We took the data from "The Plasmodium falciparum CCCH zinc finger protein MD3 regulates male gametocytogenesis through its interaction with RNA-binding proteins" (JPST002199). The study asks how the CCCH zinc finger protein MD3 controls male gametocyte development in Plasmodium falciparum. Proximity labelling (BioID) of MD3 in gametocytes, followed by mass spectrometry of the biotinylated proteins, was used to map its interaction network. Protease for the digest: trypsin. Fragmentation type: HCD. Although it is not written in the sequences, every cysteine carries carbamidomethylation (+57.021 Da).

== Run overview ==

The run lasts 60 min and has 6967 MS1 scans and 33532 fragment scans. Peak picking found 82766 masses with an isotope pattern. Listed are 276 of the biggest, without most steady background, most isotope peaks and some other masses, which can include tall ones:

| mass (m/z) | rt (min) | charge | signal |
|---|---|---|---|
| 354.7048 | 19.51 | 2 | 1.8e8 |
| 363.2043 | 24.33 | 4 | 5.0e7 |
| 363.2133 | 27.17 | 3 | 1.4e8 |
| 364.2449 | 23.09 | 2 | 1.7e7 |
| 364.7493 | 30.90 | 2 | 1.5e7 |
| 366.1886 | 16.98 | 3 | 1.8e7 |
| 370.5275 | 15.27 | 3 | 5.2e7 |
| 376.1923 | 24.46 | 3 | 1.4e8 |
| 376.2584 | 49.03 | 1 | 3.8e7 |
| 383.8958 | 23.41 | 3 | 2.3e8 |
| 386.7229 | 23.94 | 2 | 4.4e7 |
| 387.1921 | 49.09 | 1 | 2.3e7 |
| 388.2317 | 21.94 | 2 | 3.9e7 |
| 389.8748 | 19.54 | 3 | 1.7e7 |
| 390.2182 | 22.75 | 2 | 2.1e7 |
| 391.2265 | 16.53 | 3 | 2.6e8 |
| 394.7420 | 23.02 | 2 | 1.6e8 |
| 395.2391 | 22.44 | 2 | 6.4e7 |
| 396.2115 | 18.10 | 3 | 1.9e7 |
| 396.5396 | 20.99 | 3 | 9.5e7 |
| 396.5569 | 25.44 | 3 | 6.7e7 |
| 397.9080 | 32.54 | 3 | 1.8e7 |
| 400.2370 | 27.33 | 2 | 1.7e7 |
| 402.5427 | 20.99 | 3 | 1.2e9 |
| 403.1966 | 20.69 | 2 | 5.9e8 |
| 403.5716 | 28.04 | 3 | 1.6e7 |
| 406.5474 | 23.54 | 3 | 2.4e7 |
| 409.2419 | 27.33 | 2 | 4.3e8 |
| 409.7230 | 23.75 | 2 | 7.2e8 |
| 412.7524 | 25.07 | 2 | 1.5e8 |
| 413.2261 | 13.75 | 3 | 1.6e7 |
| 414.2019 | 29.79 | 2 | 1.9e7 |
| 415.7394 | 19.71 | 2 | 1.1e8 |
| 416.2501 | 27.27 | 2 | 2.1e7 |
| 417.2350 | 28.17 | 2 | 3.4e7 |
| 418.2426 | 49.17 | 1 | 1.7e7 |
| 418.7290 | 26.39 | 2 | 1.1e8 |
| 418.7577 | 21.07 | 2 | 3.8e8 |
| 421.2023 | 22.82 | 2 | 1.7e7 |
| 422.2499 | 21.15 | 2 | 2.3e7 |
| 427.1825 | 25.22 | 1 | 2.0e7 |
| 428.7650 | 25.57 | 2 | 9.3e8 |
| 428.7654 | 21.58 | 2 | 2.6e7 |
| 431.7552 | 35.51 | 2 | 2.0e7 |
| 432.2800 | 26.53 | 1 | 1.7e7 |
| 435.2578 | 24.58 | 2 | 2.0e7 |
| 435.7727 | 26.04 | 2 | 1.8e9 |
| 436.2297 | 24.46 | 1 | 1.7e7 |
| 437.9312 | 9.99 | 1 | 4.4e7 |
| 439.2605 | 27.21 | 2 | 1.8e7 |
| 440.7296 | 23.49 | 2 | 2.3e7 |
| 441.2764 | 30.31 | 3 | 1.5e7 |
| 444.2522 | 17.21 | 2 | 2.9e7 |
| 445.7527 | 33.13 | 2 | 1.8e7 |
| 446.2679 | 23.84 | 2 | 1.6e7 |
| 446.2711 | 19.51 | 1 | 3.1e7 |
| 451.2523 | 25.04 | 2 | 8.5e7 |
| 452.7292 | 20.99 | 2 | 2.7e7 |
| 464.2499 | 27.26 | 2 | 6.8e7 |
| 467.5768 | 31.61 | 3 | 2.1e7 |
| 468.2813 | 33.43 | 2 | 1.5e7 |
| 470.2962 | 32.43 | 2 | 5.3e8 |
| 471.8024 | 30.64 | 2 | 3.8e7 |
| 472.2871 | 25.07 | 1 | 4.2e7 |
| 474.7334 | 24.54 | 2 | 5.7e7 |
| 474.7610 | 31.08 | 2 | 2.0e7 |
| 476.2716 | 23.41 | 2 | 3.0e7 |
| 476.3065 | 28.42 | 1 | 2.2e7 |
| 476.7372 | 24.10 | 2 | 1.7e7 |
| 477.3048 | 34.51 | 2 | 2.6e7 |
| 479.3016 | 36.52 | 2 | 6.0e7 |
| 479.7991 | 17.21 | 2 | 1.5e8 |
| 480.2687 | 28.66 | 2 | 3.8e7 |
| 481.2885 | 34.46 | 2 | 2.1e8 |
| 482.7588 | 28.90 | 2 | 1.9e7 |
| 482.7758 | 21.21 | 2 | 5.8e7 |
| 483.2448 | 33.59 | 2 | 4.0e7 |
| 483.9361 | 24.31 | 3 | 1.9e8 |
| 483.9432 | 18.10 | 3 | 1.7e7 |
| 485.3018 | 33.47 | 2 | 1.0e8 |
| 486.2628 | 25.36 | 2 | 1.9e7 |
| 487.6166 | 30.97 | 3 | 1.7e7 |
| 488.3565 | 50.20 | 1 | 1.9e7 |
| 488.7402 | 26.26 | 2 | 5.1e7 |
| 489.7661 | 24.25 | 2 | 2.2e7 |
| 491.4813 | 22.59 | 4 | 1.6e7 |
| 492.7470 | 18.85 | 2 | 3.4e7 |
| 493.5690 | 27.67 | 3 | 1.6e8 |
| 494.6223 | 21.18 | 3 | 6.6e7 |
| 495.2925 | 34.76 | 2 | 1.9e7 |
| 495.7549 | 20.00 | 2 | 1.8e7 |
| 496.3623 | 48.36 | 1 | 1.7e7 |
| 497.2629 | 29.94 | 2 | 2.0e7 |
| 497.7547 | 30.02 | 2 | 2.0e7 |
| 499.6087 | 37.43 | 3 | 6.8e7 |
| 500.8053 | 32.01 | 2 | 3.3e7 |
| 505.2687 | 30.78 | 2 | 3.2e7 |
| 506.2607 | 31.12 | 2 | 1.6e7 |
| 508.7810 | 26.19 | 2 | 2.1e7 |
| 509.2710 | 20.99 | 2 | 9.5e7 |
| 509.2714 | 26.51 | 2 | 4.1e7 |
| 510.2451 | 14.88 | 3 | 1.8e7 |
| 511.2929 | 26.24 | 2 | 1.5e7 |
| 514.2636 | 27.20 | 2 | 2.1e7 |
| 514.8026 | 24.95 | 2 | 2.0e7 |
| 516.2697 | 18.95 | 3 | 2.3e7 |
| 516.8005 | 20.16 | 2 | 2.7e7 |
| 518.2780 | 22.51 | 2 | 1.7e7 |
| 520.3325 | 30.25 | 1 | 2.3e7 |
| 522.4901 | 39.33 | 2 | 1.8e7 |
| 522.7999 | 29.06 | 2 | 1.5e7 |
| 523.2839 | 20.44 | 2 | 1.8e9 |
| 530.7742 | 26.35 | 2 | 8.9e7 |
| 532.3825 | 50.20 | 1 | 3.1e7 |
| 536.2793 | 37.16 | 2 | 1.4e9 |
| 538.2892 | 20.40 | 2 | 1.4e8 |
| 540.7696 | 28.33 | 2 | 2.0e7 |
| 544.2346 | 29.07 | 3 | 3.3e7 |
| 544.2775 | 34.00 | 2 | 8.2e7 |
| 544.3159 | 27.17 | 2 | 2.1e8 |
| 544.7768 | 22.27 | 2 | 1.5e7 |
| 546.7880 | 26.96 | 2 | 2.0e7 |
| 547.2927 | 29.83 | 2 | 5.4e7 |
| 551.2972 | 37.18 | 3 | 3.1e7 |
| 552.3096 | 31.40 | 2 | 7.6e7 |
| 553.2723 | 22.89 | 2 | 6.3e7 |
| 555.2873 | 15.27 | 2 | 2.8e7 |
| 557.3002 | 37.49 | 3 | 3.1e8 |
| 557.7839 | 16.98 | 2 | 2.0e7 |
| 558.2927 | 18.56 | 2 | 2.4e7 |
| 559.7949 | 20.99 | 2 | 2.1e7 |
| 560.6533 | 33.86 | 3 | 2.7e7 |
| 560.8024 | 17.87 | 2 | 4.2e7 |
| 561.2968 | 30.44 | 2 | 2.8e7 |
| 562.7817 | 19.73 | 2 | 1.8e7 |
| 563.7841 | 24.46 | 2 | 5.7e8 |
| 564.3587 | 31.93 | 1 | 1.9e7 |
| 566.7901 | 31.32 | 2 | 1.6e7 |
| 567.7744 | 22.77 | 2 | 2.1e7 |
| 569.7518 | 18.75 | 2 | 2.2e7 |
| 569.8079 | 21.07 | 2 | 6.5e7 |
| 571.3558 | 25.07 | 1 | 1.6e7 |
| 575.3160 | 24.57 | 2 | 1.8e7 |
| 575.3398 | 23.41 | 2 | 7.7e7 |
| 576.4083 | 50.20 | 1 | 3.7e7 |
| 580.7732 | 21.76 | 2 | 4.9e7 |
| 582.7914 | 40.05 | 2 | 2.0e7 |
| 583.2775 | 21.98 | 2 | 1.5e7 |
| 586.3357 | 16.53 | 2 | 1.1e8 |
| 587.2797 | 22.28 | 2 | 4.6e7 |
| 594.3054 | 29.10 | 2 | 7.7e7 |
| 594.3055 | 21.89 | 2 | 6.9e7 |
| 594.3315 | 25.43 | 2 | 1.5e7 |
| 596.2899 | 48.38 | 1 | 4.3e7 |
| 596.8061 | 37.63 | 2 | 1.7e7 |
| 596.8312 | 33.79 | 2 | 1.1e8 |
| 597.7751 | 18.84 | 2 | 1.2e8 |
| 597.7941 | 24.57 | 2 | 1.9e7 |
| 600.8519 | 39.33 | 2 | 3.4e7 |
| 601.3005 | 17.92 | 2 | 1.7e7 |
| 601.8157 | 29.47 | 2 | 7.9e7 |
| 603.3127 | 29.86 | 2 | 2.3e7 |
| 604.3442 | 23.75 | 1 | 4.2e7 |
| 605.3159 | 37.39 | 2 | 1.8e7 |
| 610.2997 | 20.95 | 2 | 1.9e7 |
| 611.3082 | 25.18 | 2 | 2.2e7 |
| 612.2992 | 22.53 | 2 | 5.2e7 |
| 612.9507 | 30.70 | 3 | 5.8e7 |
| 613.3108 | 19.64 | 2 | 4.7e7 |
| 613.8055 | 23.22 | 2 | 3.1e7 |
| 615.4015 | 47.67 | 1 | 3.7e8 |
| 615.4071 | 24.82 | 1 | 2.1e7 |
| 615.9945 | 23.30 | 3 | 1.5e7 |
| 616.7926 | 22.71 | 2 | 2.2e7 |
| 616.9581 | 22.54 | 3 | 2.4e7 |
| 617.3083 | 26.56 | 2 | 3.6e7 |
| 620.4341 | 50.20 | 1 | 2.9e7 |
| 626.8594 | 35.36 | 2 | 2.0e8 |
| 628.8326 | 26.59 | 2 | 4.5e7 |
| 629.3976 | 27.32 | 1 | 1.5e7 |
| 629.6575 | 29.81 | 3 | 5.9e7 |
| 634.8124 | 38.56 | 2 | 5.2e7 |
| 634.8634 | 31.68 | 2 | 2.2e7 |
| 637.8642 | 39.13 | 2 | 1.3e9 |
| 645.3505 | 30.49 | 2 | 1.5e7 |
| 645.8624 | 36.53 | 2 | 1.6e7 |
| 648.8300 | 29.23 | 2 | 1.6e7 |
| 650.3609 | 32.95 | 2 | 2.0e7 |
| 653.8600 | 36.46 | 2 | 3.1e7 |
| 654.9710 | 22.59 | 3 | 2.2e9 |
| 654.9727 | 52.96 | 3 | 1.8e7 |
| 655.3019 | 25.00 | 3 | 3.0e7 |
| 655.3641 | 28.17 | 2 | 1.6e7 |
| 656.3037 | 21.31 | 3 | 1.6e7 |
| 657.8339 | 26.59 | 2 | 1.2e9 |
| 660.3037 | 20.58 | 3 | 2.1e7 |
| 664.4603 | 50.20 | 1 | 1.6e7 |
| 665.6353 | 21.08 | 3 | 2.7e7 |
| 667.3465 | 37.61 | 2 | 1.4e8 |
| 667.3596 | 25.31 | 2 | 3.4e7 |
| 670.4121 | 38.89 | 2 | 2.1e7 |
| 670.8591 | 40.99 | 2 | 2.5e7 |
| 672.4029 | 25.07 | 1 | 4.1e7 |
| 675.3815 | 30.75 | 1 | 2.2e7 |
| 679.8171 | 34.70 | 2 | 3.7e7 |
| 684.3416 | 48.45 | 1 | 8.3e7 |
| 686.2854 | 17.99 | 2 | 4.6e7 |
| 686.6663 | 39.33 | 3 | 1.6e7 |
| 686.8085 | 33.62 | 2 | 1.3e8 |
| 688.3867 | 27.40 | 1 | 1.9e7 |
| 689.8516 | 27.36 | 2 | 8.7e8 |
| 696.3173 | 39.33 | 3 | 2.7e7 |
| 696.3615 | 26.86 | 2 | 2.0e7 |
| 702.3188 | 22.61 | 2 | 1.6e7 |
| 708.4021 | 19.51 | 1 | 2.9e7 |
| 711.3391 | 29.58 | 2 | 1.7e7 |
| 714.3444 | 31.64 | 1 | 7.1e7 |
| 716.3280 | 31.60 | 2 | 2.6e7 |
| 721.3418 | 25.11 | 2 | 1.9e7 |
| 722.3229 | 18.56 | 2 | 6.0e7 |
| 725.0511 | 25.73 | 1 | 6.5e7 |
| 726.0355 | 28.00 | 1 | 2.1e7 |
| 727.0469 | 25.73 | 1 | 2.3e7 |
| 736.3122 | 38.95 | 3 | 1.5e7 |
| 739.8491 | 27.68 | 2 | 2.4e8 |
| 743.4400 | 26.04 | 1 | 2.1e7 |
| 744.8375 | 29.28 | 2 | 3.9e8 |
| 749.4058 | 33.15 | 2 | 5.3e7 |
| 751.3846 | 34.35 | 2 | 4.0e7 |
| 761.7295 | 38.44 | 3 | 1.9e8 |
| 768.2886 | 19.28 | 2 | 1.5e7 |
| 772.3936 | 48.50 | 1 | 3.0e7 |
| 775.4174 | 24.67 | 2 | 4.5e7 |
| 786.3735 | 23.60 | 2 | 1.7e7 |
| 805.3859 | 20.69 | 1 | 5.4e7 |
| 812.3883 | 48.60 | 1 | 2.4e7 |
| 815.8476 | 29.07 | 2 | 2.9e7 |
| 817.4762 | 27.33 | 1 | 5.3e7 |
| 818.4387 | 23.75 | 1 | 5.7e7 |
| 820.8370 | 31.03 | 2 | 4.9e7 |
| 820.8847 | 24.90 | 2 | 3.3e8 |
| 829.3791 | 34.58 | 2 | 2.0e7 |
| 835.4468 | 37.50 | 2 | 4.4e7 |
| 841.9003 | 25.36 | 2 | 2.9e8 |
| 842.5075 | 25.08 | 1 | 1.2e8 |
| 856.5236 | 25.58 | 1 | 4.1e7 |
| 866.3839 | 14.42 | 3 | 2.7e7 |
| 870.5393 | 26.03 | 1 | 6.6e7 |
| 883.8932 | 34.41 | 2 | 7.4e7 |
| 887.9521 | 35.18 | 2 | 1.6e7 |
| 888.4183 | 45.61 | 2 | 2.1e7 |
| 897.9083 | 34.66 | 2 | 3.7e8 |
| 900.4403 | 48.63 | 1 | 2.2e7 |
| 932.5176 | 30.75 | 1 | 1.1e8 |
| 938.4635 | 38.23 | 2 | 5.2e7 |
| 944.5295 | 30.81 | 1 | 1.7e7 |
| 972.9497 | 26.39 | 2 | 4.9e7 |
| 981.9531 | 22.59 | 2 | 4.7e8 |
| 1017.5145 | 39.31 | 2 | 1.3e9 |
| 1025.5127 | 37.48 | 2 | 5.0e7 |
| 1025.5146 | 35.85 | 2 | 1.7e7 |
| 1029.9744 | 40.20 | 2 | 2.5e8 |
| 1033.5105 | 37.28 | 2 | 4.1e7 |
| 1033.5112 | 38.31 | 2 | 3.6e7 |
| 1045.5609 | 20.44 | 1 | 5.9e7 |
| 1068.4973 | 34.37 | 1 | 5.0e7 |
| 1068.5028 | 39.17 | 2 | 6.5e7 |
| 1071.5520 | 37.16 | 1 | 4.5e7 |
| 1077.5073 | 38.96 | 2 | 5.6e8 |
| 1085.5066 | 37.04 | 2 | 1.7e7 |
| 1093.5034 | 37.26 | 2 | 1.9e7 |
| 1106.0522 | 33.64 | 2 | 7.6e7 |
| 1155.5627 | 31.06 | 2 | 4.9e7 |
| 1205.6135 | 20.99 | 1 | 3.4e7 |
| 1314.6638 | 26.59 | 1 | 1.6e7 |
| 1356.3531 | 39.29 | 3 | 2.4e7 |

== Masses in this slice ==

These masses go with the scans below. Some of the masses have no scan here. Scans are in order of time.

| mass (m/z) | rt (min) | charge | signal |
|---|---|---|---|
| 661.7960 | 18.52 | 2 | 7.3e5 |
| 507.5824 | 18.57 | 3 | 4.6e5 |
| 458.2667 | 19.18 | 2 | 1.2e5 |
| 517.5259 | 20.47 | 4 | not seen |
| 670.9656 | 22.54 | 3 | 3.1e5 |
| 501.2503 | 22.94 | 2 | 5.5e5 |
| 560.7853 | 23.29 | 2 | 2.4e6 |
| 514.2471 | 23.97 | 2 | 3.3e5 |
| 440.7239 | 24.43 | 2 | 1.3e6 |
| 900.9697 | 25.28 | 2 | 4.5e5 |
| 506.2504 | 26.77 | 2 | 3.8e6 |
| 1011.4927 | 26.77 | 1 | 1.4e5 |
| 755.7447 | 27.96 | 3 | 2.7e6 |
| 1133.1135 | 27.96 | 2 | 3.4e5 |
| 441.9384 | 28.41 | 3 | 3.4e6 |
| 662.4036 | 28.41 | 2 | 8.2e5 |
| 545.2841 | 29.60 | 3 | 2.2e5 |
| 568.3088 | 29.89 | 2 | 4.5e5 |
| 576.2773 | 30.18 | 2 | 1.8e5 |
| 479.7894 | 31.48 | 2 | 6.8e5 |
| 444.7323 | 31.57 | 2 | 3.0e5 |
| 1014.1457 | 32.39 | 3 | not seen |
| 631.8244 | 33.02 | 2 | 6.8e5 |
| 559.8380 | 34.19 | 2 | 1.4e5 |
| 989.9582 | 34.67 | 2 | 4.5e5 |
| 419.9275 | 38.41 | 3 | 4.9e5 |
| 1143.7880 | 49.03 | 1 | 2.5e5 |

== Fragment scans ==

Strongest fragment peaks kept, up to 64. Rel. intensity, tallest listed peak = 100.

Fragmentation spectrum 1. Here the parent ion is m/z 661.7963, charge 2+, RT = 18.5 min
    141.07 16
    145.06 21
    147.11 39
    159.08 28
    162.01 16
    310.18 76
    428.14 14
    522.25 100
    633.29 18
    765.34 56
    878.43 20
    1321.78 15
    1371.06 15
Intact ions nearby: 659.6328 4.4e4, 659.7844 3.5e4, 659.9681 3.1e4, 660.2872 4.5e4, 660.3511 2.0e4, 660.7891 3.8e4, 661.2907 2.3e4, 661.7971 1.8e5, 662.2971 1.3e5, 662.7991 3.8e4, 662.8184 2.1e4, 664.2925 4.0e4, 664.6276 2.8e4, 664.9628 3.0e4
Fragment annotation:
147.11,y1
310.18,y2
522.25,y4
765.34,y6
878.43,y7
159.08,b2
633.29,y5-H2O
141.07,b2-H2O
428.14,b5-NH3
145.06,int SG
Peptide candidates:
* ASGDNLNEPDYK 99%

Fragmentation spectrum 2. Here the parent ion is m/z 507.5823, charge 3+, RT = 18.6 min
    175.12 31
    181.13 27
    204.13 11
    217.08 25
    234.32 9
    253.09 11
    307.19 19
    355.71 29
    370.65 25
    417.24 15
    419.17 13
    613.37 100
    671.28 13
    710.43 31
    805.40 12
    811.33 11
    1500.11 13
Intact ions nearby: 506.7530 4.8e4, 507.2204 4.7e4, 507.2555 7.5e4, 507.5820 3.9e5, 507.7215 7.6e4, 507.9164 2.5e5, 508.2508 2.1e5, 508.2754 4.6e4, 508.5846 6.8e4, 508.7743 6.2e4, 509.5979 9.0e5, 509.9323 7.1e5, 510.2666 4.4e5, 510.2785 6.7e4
Fragment annotation:
175.12,y1
417.24,y3
613.37,y5
307.19,y5++
710.43,y6
355.71,y6++
370.65,b6++
811.33,b7
217.08,a2
253.09,int HD
Peptide candidates:
* DEDKHDAPPVIER 90%

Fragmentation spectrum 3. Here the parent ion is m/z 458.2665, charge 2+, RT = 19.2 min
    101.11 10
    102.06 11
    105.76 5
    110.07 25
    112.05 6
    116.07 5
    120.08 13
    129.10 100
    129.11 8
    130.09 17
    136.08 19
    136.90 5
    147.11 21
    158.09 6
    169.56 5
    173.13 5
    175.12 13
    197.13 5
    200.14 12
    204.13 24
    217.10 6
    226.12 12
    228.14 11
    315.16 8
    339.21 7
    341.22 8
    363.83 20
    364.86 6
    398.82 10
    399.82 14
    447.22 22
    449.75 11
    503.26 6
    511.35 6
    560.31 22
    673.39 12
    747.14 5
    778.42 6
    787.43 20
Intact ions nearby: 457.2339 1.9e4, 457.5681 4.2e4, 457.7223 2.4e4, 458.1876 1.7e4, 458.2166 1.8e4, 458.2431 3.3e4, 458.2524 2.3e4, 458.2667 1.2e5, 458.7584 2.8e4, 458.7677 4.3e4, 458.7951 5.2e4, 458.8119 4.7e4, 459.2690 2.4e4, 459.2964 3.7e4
Fragment annotation:
147.11,y1
204.13,y2
447.22,y4
560.31,y5
787.43,y7
129.10,y1-H2O
130.09,y1-NH3
339.21,b3-NH3
101.11,a1
449.75,parent-NH3++
341.22,int LNL
Peptide candidates:
* KLNLQDGK 85%

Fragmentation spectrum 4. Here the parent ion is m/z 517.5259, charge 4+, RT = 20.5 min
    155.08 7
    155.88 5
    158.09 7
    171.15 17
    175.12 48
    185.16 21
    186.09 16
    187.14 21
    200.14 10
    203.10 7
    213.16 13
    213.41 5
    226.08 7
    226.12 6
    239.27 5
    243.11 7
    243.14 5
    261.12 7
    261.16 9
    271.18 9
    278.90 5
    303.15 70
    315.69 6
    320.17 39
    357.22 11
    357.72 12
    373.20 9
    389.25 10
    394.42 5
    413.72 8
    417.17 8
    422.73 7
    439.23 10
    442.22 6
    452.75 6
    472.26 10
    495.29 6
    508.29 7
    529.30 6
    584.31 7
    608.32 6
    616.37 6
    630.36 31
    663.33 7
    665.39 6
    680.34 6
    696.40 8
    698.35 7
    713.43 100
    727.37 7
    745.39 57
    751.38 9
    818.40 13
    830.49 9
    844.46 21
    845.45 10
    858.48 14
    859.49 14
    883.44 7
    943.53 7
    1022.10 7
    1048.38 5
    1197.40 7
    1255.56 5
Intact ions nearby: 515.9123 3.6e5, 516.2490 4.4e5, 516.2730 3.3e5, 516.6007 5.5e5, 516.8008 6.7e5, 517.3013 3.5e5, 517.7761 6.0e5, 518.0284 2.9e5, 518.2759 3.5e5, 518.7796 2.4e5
Fragment annotation:
261.16,y3
389.25,y4
630.36,y7
315.69,y7++
745.39,y8
373.20,y8++
844.46,y9
422.73,y9++
943.53,y10
472.26,y10++
203.10,b2
439.23,b4
698.35,b7
883.44,b9
442.22,b9++
243.14,y3-H2O
727.37,y8-H2O
413.72,y9-H2O++
584.31,y12-NH3++
680.34,b7-H2O
751.38,b8-H2O
Peptide candidates:
* TTVHASTANQLVVDGPSKGGK 99%

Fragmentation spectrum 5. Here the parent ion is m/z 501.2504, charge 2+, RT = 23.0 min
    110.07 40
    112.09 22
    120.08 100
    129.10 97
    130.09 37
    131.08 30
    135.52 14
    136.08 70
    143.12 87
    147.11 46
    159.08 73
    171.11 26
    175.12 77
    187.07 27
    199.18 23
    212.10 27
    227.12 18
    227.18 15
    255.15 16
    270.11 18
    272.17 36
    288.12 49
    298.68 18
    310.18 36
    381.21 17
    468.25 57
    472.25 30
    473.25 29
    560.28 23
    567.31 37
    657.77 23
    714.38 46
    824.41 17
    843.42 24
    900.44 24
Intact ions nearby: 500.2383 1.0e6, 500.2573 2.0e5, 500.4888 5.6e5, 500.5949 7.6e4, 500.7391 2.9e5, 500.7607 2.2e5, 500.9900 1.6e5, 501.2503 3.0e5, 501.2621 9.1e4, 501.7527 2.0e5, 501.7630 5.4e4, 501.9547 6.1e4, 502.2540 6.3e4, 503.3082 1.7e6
Fragment annotation:
147.11,y1
310.18,y2
381.21,y3
468.25,y4
567.31,y5
714.38,y6
843.42,y7
900.44,y8
159.08,b2
288.12,b3
129.10,y1-H2O
130.09,y1-NH3
270.11,b3-H2O
131.08,a2
187.07,int GE
120.08,imm F
136.08,imm Y
Peptide candidates:
* TGEFVSAYK 99%

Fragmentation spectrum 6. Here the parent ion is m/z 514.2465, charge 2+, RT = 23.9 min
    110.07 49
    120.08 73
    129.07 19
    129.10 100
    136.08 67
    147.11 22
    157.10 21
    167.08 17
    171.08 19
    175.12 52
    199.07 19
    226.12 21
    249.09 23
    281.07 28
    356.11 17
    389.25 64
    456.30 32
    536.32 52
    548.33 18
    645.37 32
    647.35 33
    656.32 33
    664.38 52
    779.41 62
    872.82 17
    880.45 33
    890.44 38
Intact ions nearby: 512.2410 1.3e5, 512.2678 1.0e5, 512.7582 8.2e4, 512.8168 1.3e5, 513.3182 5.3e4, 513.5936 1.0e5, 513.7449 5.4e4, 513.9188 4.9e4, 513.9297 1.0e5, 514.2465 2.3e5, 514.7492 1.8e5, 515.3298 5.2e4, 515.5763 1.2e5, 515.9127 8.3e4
Fragment annotation:
175.12,y1
389.25,y3
536.32,y4
664.38,y5
779.41,y6
880.45,y7
249.09,b2
647.35,y5-NH3
120.08,imm F
Peptide candidates:
* M(+15.99)TDQFTIR 99%

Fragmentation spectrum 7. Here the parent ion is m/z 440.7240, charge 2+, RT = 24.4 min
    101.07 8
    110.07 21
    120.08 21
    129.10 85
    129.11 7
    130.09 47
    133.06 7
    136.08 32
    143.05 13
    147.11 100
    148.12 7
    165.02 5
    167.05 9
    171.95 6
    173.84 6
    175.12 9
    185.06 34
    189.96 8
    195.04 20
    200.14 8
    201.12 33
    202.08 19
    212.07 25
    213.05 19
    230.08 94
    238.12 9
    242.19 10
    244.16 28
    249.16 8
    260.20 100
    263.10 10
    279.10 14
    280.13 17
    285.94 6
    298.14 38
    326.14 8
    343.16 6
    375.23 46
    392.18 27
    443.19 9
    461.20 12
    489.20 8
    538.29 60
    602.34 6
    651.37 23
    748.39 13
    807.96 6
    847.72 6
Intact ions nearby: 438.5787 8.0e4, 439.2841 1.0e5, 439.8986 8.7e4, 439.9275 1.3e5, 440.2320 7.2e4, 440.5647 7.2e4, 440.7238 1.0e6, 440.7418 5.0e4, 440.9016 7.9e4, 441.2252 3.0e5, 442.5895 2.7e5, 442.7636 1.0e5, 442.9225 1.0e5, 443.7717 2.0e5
Fragment annotation:
147.11,y1
260.20,y2
375.23,y3
538.29,y4
651.37,y5
230.08,b2
343.16,b3
129.10,y1-H2O
130.09,y1-NH3
242.19,y2-H2O
748.39,y6-NH3
212.07,b2-H2O
213.05,b2-NH3
326.14,b3-NH3
489.20,b4-NH3
202.08,a2
279.10,int YD
392.18,int IYD
136.08,imm Y
148.12,y1 13C
Peptide candidates:
* DNIYDIK 85%

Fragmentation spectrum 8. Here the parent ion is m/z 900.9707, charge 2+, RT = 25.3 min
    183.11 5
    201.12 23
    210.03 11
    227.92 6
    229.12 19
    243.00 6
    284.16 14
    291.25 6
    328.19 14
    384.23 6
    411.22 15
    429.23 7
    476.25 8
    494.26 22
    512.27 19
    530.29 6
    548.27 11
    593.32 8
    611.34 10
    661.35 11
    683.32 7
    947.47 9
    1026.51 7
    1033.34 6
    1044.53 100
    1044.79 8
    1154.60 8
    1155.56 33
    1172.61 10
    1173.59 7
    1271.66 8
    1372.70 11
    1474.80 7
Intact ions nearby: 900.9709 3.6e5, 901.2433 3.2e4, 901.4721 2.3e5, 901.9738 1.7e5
Fragment annotation:
548.27,y6
661.35,y7
947.47,y10
1044.53,y11
1172.61,y12
1271.66,y13
1372.70,y14
229.12,b2
328.19,b3
429.23,b4
530.29,b5
1026.51,y11-H2O
1154.60,y12-H2O
1155.56,y12-NH3
411.22,b4-H2O
512.27,b5-H2O
611.34,b6-H2O
201.12,a2
Peptide candidates:
* EVVTTVQPGTQLGESGAK 99%

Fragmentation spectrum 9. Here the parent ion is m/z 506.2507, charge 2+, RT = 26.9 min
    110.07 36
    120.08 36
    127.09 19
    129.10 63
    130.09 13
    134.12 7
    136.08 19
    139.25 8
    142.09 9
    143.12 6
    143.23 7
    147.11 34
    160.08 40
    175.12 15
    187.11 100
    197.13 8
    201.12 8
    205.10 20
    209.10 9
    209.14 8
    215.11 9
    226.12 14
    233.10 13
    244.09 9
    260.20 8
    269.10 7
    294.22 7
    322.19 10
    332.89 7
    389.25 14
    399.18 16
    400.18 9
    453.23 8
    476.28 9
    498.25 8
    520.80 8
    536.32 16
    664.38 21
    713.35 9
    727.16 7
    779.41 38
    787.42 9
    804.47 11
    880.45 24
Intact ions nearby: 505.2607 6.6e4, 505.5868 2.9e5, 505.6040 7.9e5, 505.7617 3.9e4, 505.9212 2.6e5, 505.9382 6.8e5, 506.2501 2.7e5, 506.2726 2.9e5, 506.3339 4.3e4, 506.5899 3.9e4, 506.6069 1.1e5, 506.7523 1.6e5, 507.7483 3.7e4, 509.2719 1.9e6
Compared with scan 6, this peptide measures about 15.99 Da lighter. The peaks in common include scan 6's y1, y3, y4, y5, y6 and y7. Moved by the same mass: scan 6's b2 to 233.10.
Fragment annotation:
175.12,y1
389.25,y3
536.32,y4
664.38,y5
779.41,y6
880.45,y7
233.10,b2
205.10,a2
120.08,imm F
Peptide candidates:
* MTDQFTIR 99%

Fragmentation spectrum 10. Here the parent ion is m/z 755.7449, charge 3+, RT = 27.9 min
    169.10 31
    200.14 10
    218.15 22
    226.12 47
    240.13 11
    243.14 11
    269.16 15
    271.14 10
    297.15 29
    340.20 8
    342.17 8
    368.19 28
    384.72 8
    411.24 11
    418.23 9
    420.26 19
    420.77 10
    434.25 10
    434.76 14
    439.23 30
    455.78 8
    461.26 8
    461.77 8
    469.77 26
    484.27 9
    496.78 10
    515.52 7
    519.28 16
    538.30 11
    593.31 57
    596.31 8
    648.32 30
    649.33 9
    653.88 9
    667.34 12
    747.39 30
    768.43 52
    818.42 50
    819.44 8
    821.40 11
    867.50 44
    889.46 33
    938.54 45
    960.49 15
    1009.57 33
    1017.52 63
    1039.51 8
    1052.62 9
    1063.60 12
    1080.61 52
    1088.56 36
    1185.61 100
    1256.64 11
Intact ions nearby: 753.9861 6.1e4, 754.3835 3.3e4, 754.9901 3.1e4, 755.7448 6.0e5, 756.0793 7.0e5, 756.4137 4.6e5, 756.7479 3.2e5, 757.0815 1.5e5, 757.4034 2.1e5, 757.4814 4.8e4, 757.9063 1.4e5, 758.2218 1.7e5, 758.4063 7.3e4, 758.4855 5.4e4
Fragment annotation:
218.15,y2
418.23,y4
519.28,y5
648.32,y6
747.39,y7
818.42,y8
889.46,y9
960.49,y10
1017.52,y11
1088.56,y12
1185.61,y13
593.31,y13++
1256.64,y14
768.43,b8
384.72,b8++
867.50,b9
434.25,b9++
938.54,b10
469.77,b10++
1009.57,b11
1080.61,b12
200.14,y2-H2O
461.26,b10-NH3++
496.78,b11-NH3++
1063.60,b12-NH3
1052.62,a12
169.10,int AP
226.12,int PAG
240.13,int AAP
271.14,int GGGV
297.15,int APAG
368.19,int PAGAA
439.23,int PAGAAA
461.77,b10-NH3++ 13C
Peptide candidates:
* KLQNIGGGVAAAPAGAAAVETAEAK 99%

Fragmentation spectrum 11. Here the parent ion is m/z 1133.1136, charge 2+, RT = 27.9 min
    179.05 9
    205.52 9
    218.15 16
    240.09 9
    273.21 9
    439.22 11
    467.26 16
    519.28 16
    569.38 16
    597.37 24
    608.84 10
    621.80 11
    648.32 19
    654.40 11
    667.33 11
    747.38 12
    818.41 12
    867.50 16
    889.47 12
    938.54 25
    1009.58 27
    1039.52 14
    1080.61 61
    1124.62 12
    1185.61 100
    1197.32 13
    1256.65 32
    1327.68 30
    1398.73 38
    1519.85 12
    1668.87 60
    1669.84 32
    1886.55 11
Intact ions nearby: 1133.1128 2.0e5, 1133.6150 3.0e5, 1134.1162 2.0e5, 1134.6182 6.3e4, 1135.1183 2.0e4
The same neutral mass as scan 10, at another charge and at about the same time. The peaks in common include that scan's y2, y5, y6, y7, y8, y9, y13 and y14.
Fragment annotation:
218.15,y2
519.28,y5
648.32,y6
747.38,y7
818.41,y8
889.47,y9
1185.61,y13
1256.65,y14
1327.68,y15
1398.73,y16
1668.87,y20
597.37,b5
654.40,b6
867.50,b9
938.54,b10
1009.58,b11
1080.61,b12
467.26,b4-NH3
569.38,a5
1124.62,parent-NH3++
Peptide candidates:
* KLQNIGGGVAAAPAGAAAVETAEAK 99%

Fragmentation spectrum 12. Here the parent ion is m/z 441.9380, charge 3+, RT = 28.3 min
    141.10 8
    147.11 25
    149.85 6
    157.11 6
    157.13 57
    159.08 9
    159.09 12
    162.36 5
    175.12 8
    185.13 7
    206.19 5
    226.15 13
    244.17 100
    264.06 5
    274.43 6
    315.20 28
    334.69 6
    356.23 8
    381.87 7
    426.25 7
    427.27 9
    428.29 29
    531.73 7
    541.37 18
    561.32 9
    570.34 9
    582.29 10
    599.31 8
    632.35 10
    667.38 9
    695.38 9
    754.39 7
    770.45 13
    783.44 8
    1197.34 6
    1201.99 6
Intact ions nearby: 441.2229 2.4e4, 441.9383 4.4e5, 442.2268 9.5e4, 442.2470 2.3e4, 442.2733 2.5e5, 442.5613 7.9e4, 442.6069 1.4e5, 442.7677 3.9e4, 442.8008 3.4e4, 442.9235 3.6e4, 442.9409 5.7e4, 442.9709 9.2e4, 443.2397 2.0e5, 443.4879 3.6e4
Fragment annotation:
147.11,y1
244.17,y2
315.20,y3
428.29,y4
541.37,y5
570.34,y10++
185.13,b2
427.27,b4
783.44,b7
226.15,y2-H2O
157.13,a2
356.23,int IKN
Peptide candidates:
* AIKNINEIIAPK 99%

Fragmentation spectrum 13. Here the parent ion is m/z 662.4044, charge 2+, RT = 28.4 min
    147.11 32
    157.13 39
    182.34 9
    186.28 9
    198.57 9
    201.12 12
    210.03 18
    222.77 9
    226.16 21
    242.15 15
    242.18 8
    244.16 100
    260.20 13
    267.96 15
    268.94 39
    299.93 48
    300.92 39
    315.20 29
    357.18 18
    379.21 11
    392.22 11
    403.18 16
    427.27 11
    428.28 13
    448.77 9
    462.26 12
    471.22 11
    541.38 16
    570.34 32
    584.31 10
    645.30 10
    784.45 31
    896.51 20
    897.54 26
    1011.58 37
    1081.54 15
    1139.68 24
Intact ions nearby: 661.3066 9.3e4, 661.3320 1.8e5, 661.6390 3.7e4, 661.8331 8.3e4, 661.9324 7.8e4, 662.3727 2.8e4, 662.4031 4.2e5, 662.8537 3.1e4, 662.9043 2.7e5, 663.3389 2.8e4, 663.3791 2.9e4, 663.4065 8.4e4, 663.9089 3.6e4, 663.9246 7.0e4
Same neutral mass as scan 12, in a different charge state and at about the same time. Recurring here: scan 12's b4, y1, y2, y3, y4, y5 and y10++.
Fragment annotation:
147.11,y1
244.16,y2
315.20,y3
428.28,y4
541.38,y5
784.45,y7
897.54,y8
1011.58,y9
1139.68,y10
570.34,y10++
427.27,b4
392.22,b7++
896.51,b8
448.77,b8++
226.16,y2-H2O
157.13,a2
357.18,int INE
471.22,int NINE
Peptide candidates:
* AIKNINEIIAPK 99%

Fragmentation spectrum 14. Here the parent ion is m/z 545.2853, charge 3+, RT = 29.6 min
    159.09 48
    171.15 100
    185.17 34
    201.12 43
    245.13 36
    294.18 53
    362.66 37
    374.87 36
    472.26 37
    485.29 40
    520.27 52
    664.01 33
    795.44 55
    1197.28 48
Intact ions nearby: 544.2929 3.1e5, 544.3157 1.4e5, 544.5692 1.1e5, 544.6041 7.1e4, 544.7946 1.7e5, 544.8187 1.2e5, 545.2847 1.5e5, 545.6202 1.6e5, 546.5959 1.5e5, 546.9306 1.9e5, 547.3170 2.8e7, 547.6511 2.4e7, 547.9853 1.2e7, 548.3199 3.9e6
Fragment annotation:
294.18,y2
520.27,y4
201.12,b2
Peptide candidates:
* ISSNENLDKLPEFK 60%

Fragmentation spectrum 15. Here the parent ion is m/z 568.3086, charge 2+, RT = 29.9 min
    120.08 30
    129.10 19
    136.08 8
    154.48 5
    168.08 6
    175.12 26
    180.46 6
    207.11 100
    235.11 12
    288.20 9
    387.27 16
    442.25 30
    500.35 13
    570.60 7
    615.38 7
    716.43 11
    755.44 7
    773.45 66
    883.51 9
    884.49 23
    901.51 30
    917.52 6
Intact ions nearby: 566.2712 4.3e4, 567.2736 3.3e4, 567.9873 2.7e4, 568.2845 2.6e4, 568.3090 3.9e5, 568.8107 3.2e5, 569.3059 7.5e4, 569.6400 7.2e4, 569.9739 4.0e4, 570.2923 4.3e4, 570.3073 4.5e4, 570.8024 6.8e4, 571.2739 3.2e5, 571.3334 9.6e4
Fragment annotation:
175.12,y1
288.20,y2
387.27,y3
500.35,y4
615.38,y5
716.43,y6
773.45,y7
901.51,y8
235.11,b2
755.44,y7-H2O
884.49,y8-NH3
442.25,y8-H2O++
207.11,a2
120.08,imm F
Peptide candidates:
* SFQGTDIVIR 99%

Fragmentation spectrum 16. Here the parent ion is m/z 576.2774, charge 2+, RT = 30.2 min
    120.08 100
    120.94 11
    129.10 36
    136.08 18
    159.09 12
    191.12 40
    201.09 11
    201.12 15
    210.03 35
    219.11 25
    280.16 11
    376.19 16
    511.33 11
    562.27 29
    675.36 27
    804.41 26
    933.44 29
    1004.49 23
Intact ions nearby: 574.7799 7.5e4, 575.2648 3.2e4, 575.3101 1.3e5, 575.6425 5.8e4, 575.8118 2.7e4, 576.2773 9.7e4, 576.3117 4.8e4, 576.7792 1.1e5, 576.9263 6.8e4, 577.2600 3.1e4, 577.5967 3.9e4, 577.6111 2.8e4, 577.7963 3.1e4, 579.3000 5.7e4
Fragment annotation:
376.19,y3
562.27,y4
675.36,y5
804.41,y6
933.44,y7
1004.49,y8
219.11,b2
191.12,a2
201.09,int AE
120.08,imm F
159.09,imm W
Peptide candidates:
* FAEELWSNR 99%

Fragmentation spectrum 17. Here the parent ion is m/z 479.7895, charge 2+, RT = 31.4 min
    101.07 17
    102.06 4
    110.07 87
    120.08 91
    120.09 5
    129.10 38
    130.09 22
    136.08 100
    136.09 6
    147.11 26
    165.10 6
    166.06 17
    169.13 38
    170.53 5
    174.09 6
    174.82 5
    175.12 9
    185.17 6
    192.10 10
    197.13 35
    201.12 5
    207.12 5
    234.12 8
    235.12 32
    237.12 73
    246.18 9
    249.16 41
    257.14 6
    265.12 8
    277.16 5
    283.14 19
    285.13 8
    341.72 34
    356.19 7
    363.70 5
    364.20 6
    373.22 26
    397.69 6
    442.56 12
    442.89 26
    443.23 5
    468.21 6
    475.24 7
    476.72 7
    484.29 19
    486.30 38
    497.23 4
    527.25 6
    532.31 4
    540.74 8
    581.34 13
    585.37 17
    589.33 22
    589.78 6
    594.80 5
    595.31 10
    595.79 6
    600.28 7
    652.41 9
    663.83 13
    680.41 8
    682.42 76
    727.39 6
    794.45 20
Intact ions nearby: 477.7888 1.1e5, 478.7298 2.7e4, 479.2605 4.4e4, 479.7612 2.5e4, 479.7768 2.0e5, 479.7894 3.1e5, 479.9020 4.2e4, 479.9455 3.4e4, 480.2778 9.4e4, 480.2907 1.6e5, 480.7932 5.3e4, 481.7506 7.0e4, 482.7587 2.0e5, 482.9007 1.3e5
Fragment annotation:
175.12,y1
373.22,y3
486.30,y4
585.37,y5
682.42,y6
341.72,y6++
277.16,b2
356.19,y3-NH3
249.16,a2
136.08,imm Y
Peptide candidates:
* YIPVLPTR 95%

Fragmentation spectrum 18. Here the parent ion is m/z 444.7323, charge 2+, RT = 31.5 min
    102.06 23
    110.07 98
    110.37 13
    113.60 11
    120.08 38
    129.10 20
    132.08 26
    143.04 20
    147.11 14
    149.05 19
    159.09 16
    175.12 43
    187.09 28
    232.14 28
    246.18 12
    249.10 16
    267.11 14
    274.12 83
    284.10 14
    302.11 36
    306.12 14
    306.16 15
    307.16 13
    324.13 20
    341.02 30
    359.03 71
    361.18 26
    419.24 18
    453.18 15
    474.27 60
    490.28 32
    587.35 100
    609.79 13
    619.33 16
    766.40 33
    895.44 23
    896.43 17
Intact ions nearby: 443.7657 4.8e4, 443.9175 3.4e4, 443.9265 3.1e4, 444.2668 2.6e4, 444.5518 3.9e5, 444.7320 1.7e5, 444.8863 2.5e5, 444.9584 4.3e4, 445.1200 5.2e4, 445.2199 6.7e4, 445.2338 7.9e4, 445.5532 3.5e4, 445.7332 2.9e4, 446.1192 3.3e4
Fragment annotation:
175.12,y1
232.14,y2
361.18,y3
474.27,y4
587.35,y5
302.11,b2
284.10,b2-H2O
274.12,a2
102.06,imm E
159.09,imm W
Peptide candidates:
* DWLIEGR 95%

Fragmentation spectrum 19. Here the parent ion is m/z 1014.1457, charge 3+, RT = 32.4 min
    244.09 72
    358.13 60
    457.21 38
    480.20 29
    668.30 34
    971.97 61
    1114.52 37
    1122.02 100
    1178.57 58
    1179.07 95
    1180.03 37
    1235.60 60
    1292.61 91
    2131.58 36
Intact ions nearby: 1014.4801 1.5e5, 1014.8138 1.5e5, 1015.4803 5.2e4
Fragment annotation:
971.97,y17++
1122.02,y20++
1178.57,y21++
1292.61,y23++
244.09,b2
358.13,b3
457.21,b4
1179.07,y21++ 13C
Peptide candidates:
* NENVDIIANDQGNRTTPSYVAFTDTER 60%

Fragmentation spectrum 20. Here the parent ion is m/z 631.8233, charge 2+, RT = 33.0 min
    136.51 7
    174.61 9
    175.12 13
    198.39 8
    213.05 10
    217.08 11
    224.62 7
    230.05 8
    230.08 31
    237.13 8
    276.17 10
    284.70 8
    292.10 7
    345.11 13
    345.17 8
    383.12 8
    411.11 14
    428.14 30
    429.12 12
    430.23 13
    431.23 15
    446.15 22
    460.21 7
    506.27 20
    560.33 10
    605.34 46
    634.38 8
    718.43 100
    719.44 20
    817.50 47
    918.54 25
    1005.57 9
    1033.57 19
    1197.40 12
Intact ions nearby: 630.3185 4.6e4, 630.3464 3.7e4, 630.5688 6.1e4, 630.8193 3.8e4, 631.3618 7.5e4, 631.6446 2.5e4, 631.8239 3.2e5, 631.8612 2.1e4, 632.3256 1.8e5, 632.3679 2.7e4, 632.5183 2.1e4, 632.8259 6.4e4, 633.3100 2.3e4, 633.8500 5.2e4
Fragment annotation:
175.12,y1
276.17,y2
506.27,y4
605.34,y5
718.43,y6
817.50,y7
918.54,y8
1033.57,y9
230.08,b2
345.11,b3
446.15,b4
213.05,b2-NH3
428.14,b4-H2O
429.12,b4-NH3
217.08,int DT
431.23,int VMVT
Peptide candidates:
* DNDTVIVMVTR 99%

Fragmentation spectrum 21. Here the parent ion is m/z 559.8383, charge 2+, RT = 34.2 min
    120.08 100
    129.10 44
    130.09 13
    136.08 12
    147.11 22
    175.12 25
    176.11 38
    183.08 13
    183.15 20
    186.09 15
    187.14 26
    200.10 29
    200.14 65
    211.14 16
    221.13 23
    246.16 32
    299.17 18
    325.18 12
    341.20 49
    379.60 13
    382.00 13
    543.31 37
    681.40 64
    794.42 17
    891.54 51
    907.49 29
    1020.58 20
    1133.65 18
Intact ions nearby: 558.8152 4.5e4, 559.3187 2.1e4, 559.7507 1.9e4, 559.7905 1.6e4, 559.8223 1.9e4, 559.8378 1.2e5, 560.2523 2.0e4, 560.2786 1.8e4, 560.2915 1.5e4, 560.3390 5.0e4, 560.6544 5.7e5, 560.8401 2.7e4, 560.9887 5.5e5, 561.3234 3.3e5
Fragment annotation: none
Peptide candidates: no confident match

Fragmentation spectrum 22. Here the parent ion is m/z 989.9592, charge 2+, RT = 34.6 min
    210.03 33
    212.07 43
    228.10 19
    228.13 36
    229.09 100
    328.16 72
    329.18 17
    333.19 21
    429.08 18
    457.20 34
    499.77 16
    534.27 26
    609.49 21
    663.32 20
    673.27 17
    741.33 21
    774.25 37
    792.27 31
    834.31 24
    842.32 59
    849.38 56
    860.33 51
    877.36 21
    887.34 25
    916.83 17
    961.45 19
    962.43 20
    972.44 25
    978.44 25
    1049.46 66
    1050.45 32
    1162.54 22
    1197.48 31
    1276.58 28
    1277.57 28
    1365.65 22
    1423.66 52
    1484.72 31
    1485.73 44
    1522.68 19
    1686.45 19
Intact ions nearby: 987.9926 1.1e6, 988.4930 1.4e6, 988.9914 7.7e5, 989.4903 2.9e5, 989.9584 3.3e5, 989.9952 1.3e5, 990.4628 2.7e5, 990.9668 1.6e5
Fragment annotation:
534.27,y4
663.32,y5
849.38,y7
1049.46,y9
1162.54,y10
1276.58,y11
1423.66,y12
229.09,b2
328.16,b3
457.20,b4
212.07,b2-NH3
Peptide candidates:
* NNVEVFNIAEGEECNLK 99%

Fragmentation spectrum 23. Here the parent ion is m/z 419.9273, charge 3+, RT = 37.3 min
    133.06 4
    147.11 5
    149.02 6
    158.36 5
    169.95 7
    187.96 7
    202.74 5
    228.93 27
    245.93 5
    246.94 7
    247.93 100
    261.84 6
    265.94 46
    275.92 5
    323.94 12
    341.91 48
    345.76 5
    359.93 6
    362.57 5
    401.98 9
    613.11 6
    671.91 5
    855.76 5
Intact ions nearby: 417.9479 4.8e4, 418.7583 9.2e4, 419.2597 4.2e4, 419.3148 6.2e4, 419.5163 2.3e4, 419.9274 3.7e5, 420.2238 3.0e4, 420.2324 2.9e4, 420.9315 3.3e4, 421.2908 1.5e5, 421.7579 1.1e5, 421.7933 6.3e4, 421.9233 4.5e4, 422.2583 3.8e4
Fragment annotation: none
Peptide candidates: unknown

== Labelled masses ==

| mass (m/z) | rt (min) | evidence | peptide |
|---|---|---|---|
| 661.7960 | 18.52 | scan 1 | ASGDNLNEPDYK |
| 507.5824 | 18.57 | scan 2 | DEDKHDAPPVIER |
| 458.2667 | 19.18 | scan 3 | KLNLQDGK |
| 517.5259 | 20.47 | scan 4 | TTVHASTANQLVVDGPSKGGK |
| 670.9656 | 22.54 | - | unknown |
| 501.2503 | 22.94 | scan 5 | TGEFVSAYK |
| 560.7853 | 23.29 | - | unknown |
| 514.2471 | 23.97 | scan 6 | M(+15.99)TDQFTIR |
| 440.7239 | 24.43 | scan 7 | DNIYDIK |
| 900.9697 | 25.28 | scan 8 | EVVTTVQPGTQLGESGAK |
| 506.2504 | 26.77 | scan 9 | MTDQFTIR |
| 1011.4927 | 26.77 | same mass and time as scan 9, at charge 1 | MTDQFTIR |
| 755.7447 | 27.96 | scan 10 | KLQNIGGGVAAAPAGAAAVETAEAK |
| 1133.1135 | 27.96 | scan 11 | KLQNIGGGVAAAPAGAAAVETAEAK |
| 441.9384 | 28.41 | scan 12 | AIKNINEIIAPK |
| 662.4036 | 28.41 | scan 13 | AIKNINEIIAPK |
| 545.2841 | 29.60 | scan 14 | ISSNENLDKLPEFK (uncertain) |
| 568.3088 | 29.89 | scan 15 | SFQGTDIVIR |
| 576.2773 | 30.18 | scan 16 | FAEELWSNR |
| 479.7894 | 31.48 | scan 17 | YIPVLPTR |
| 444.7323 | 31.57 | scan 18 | DWLIEGR |
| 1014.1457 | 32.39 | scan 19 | NENVDIIANDQGNRTTPSYVAFTDTER (uncertain) |
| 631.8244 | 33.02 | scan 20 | DNDTVIVMVTR |
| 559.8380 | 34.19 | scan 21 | unknown |
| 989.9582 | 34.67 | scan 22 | NNVEVFNIAEGEECNLK |
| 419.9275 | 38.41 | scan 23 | unknown |
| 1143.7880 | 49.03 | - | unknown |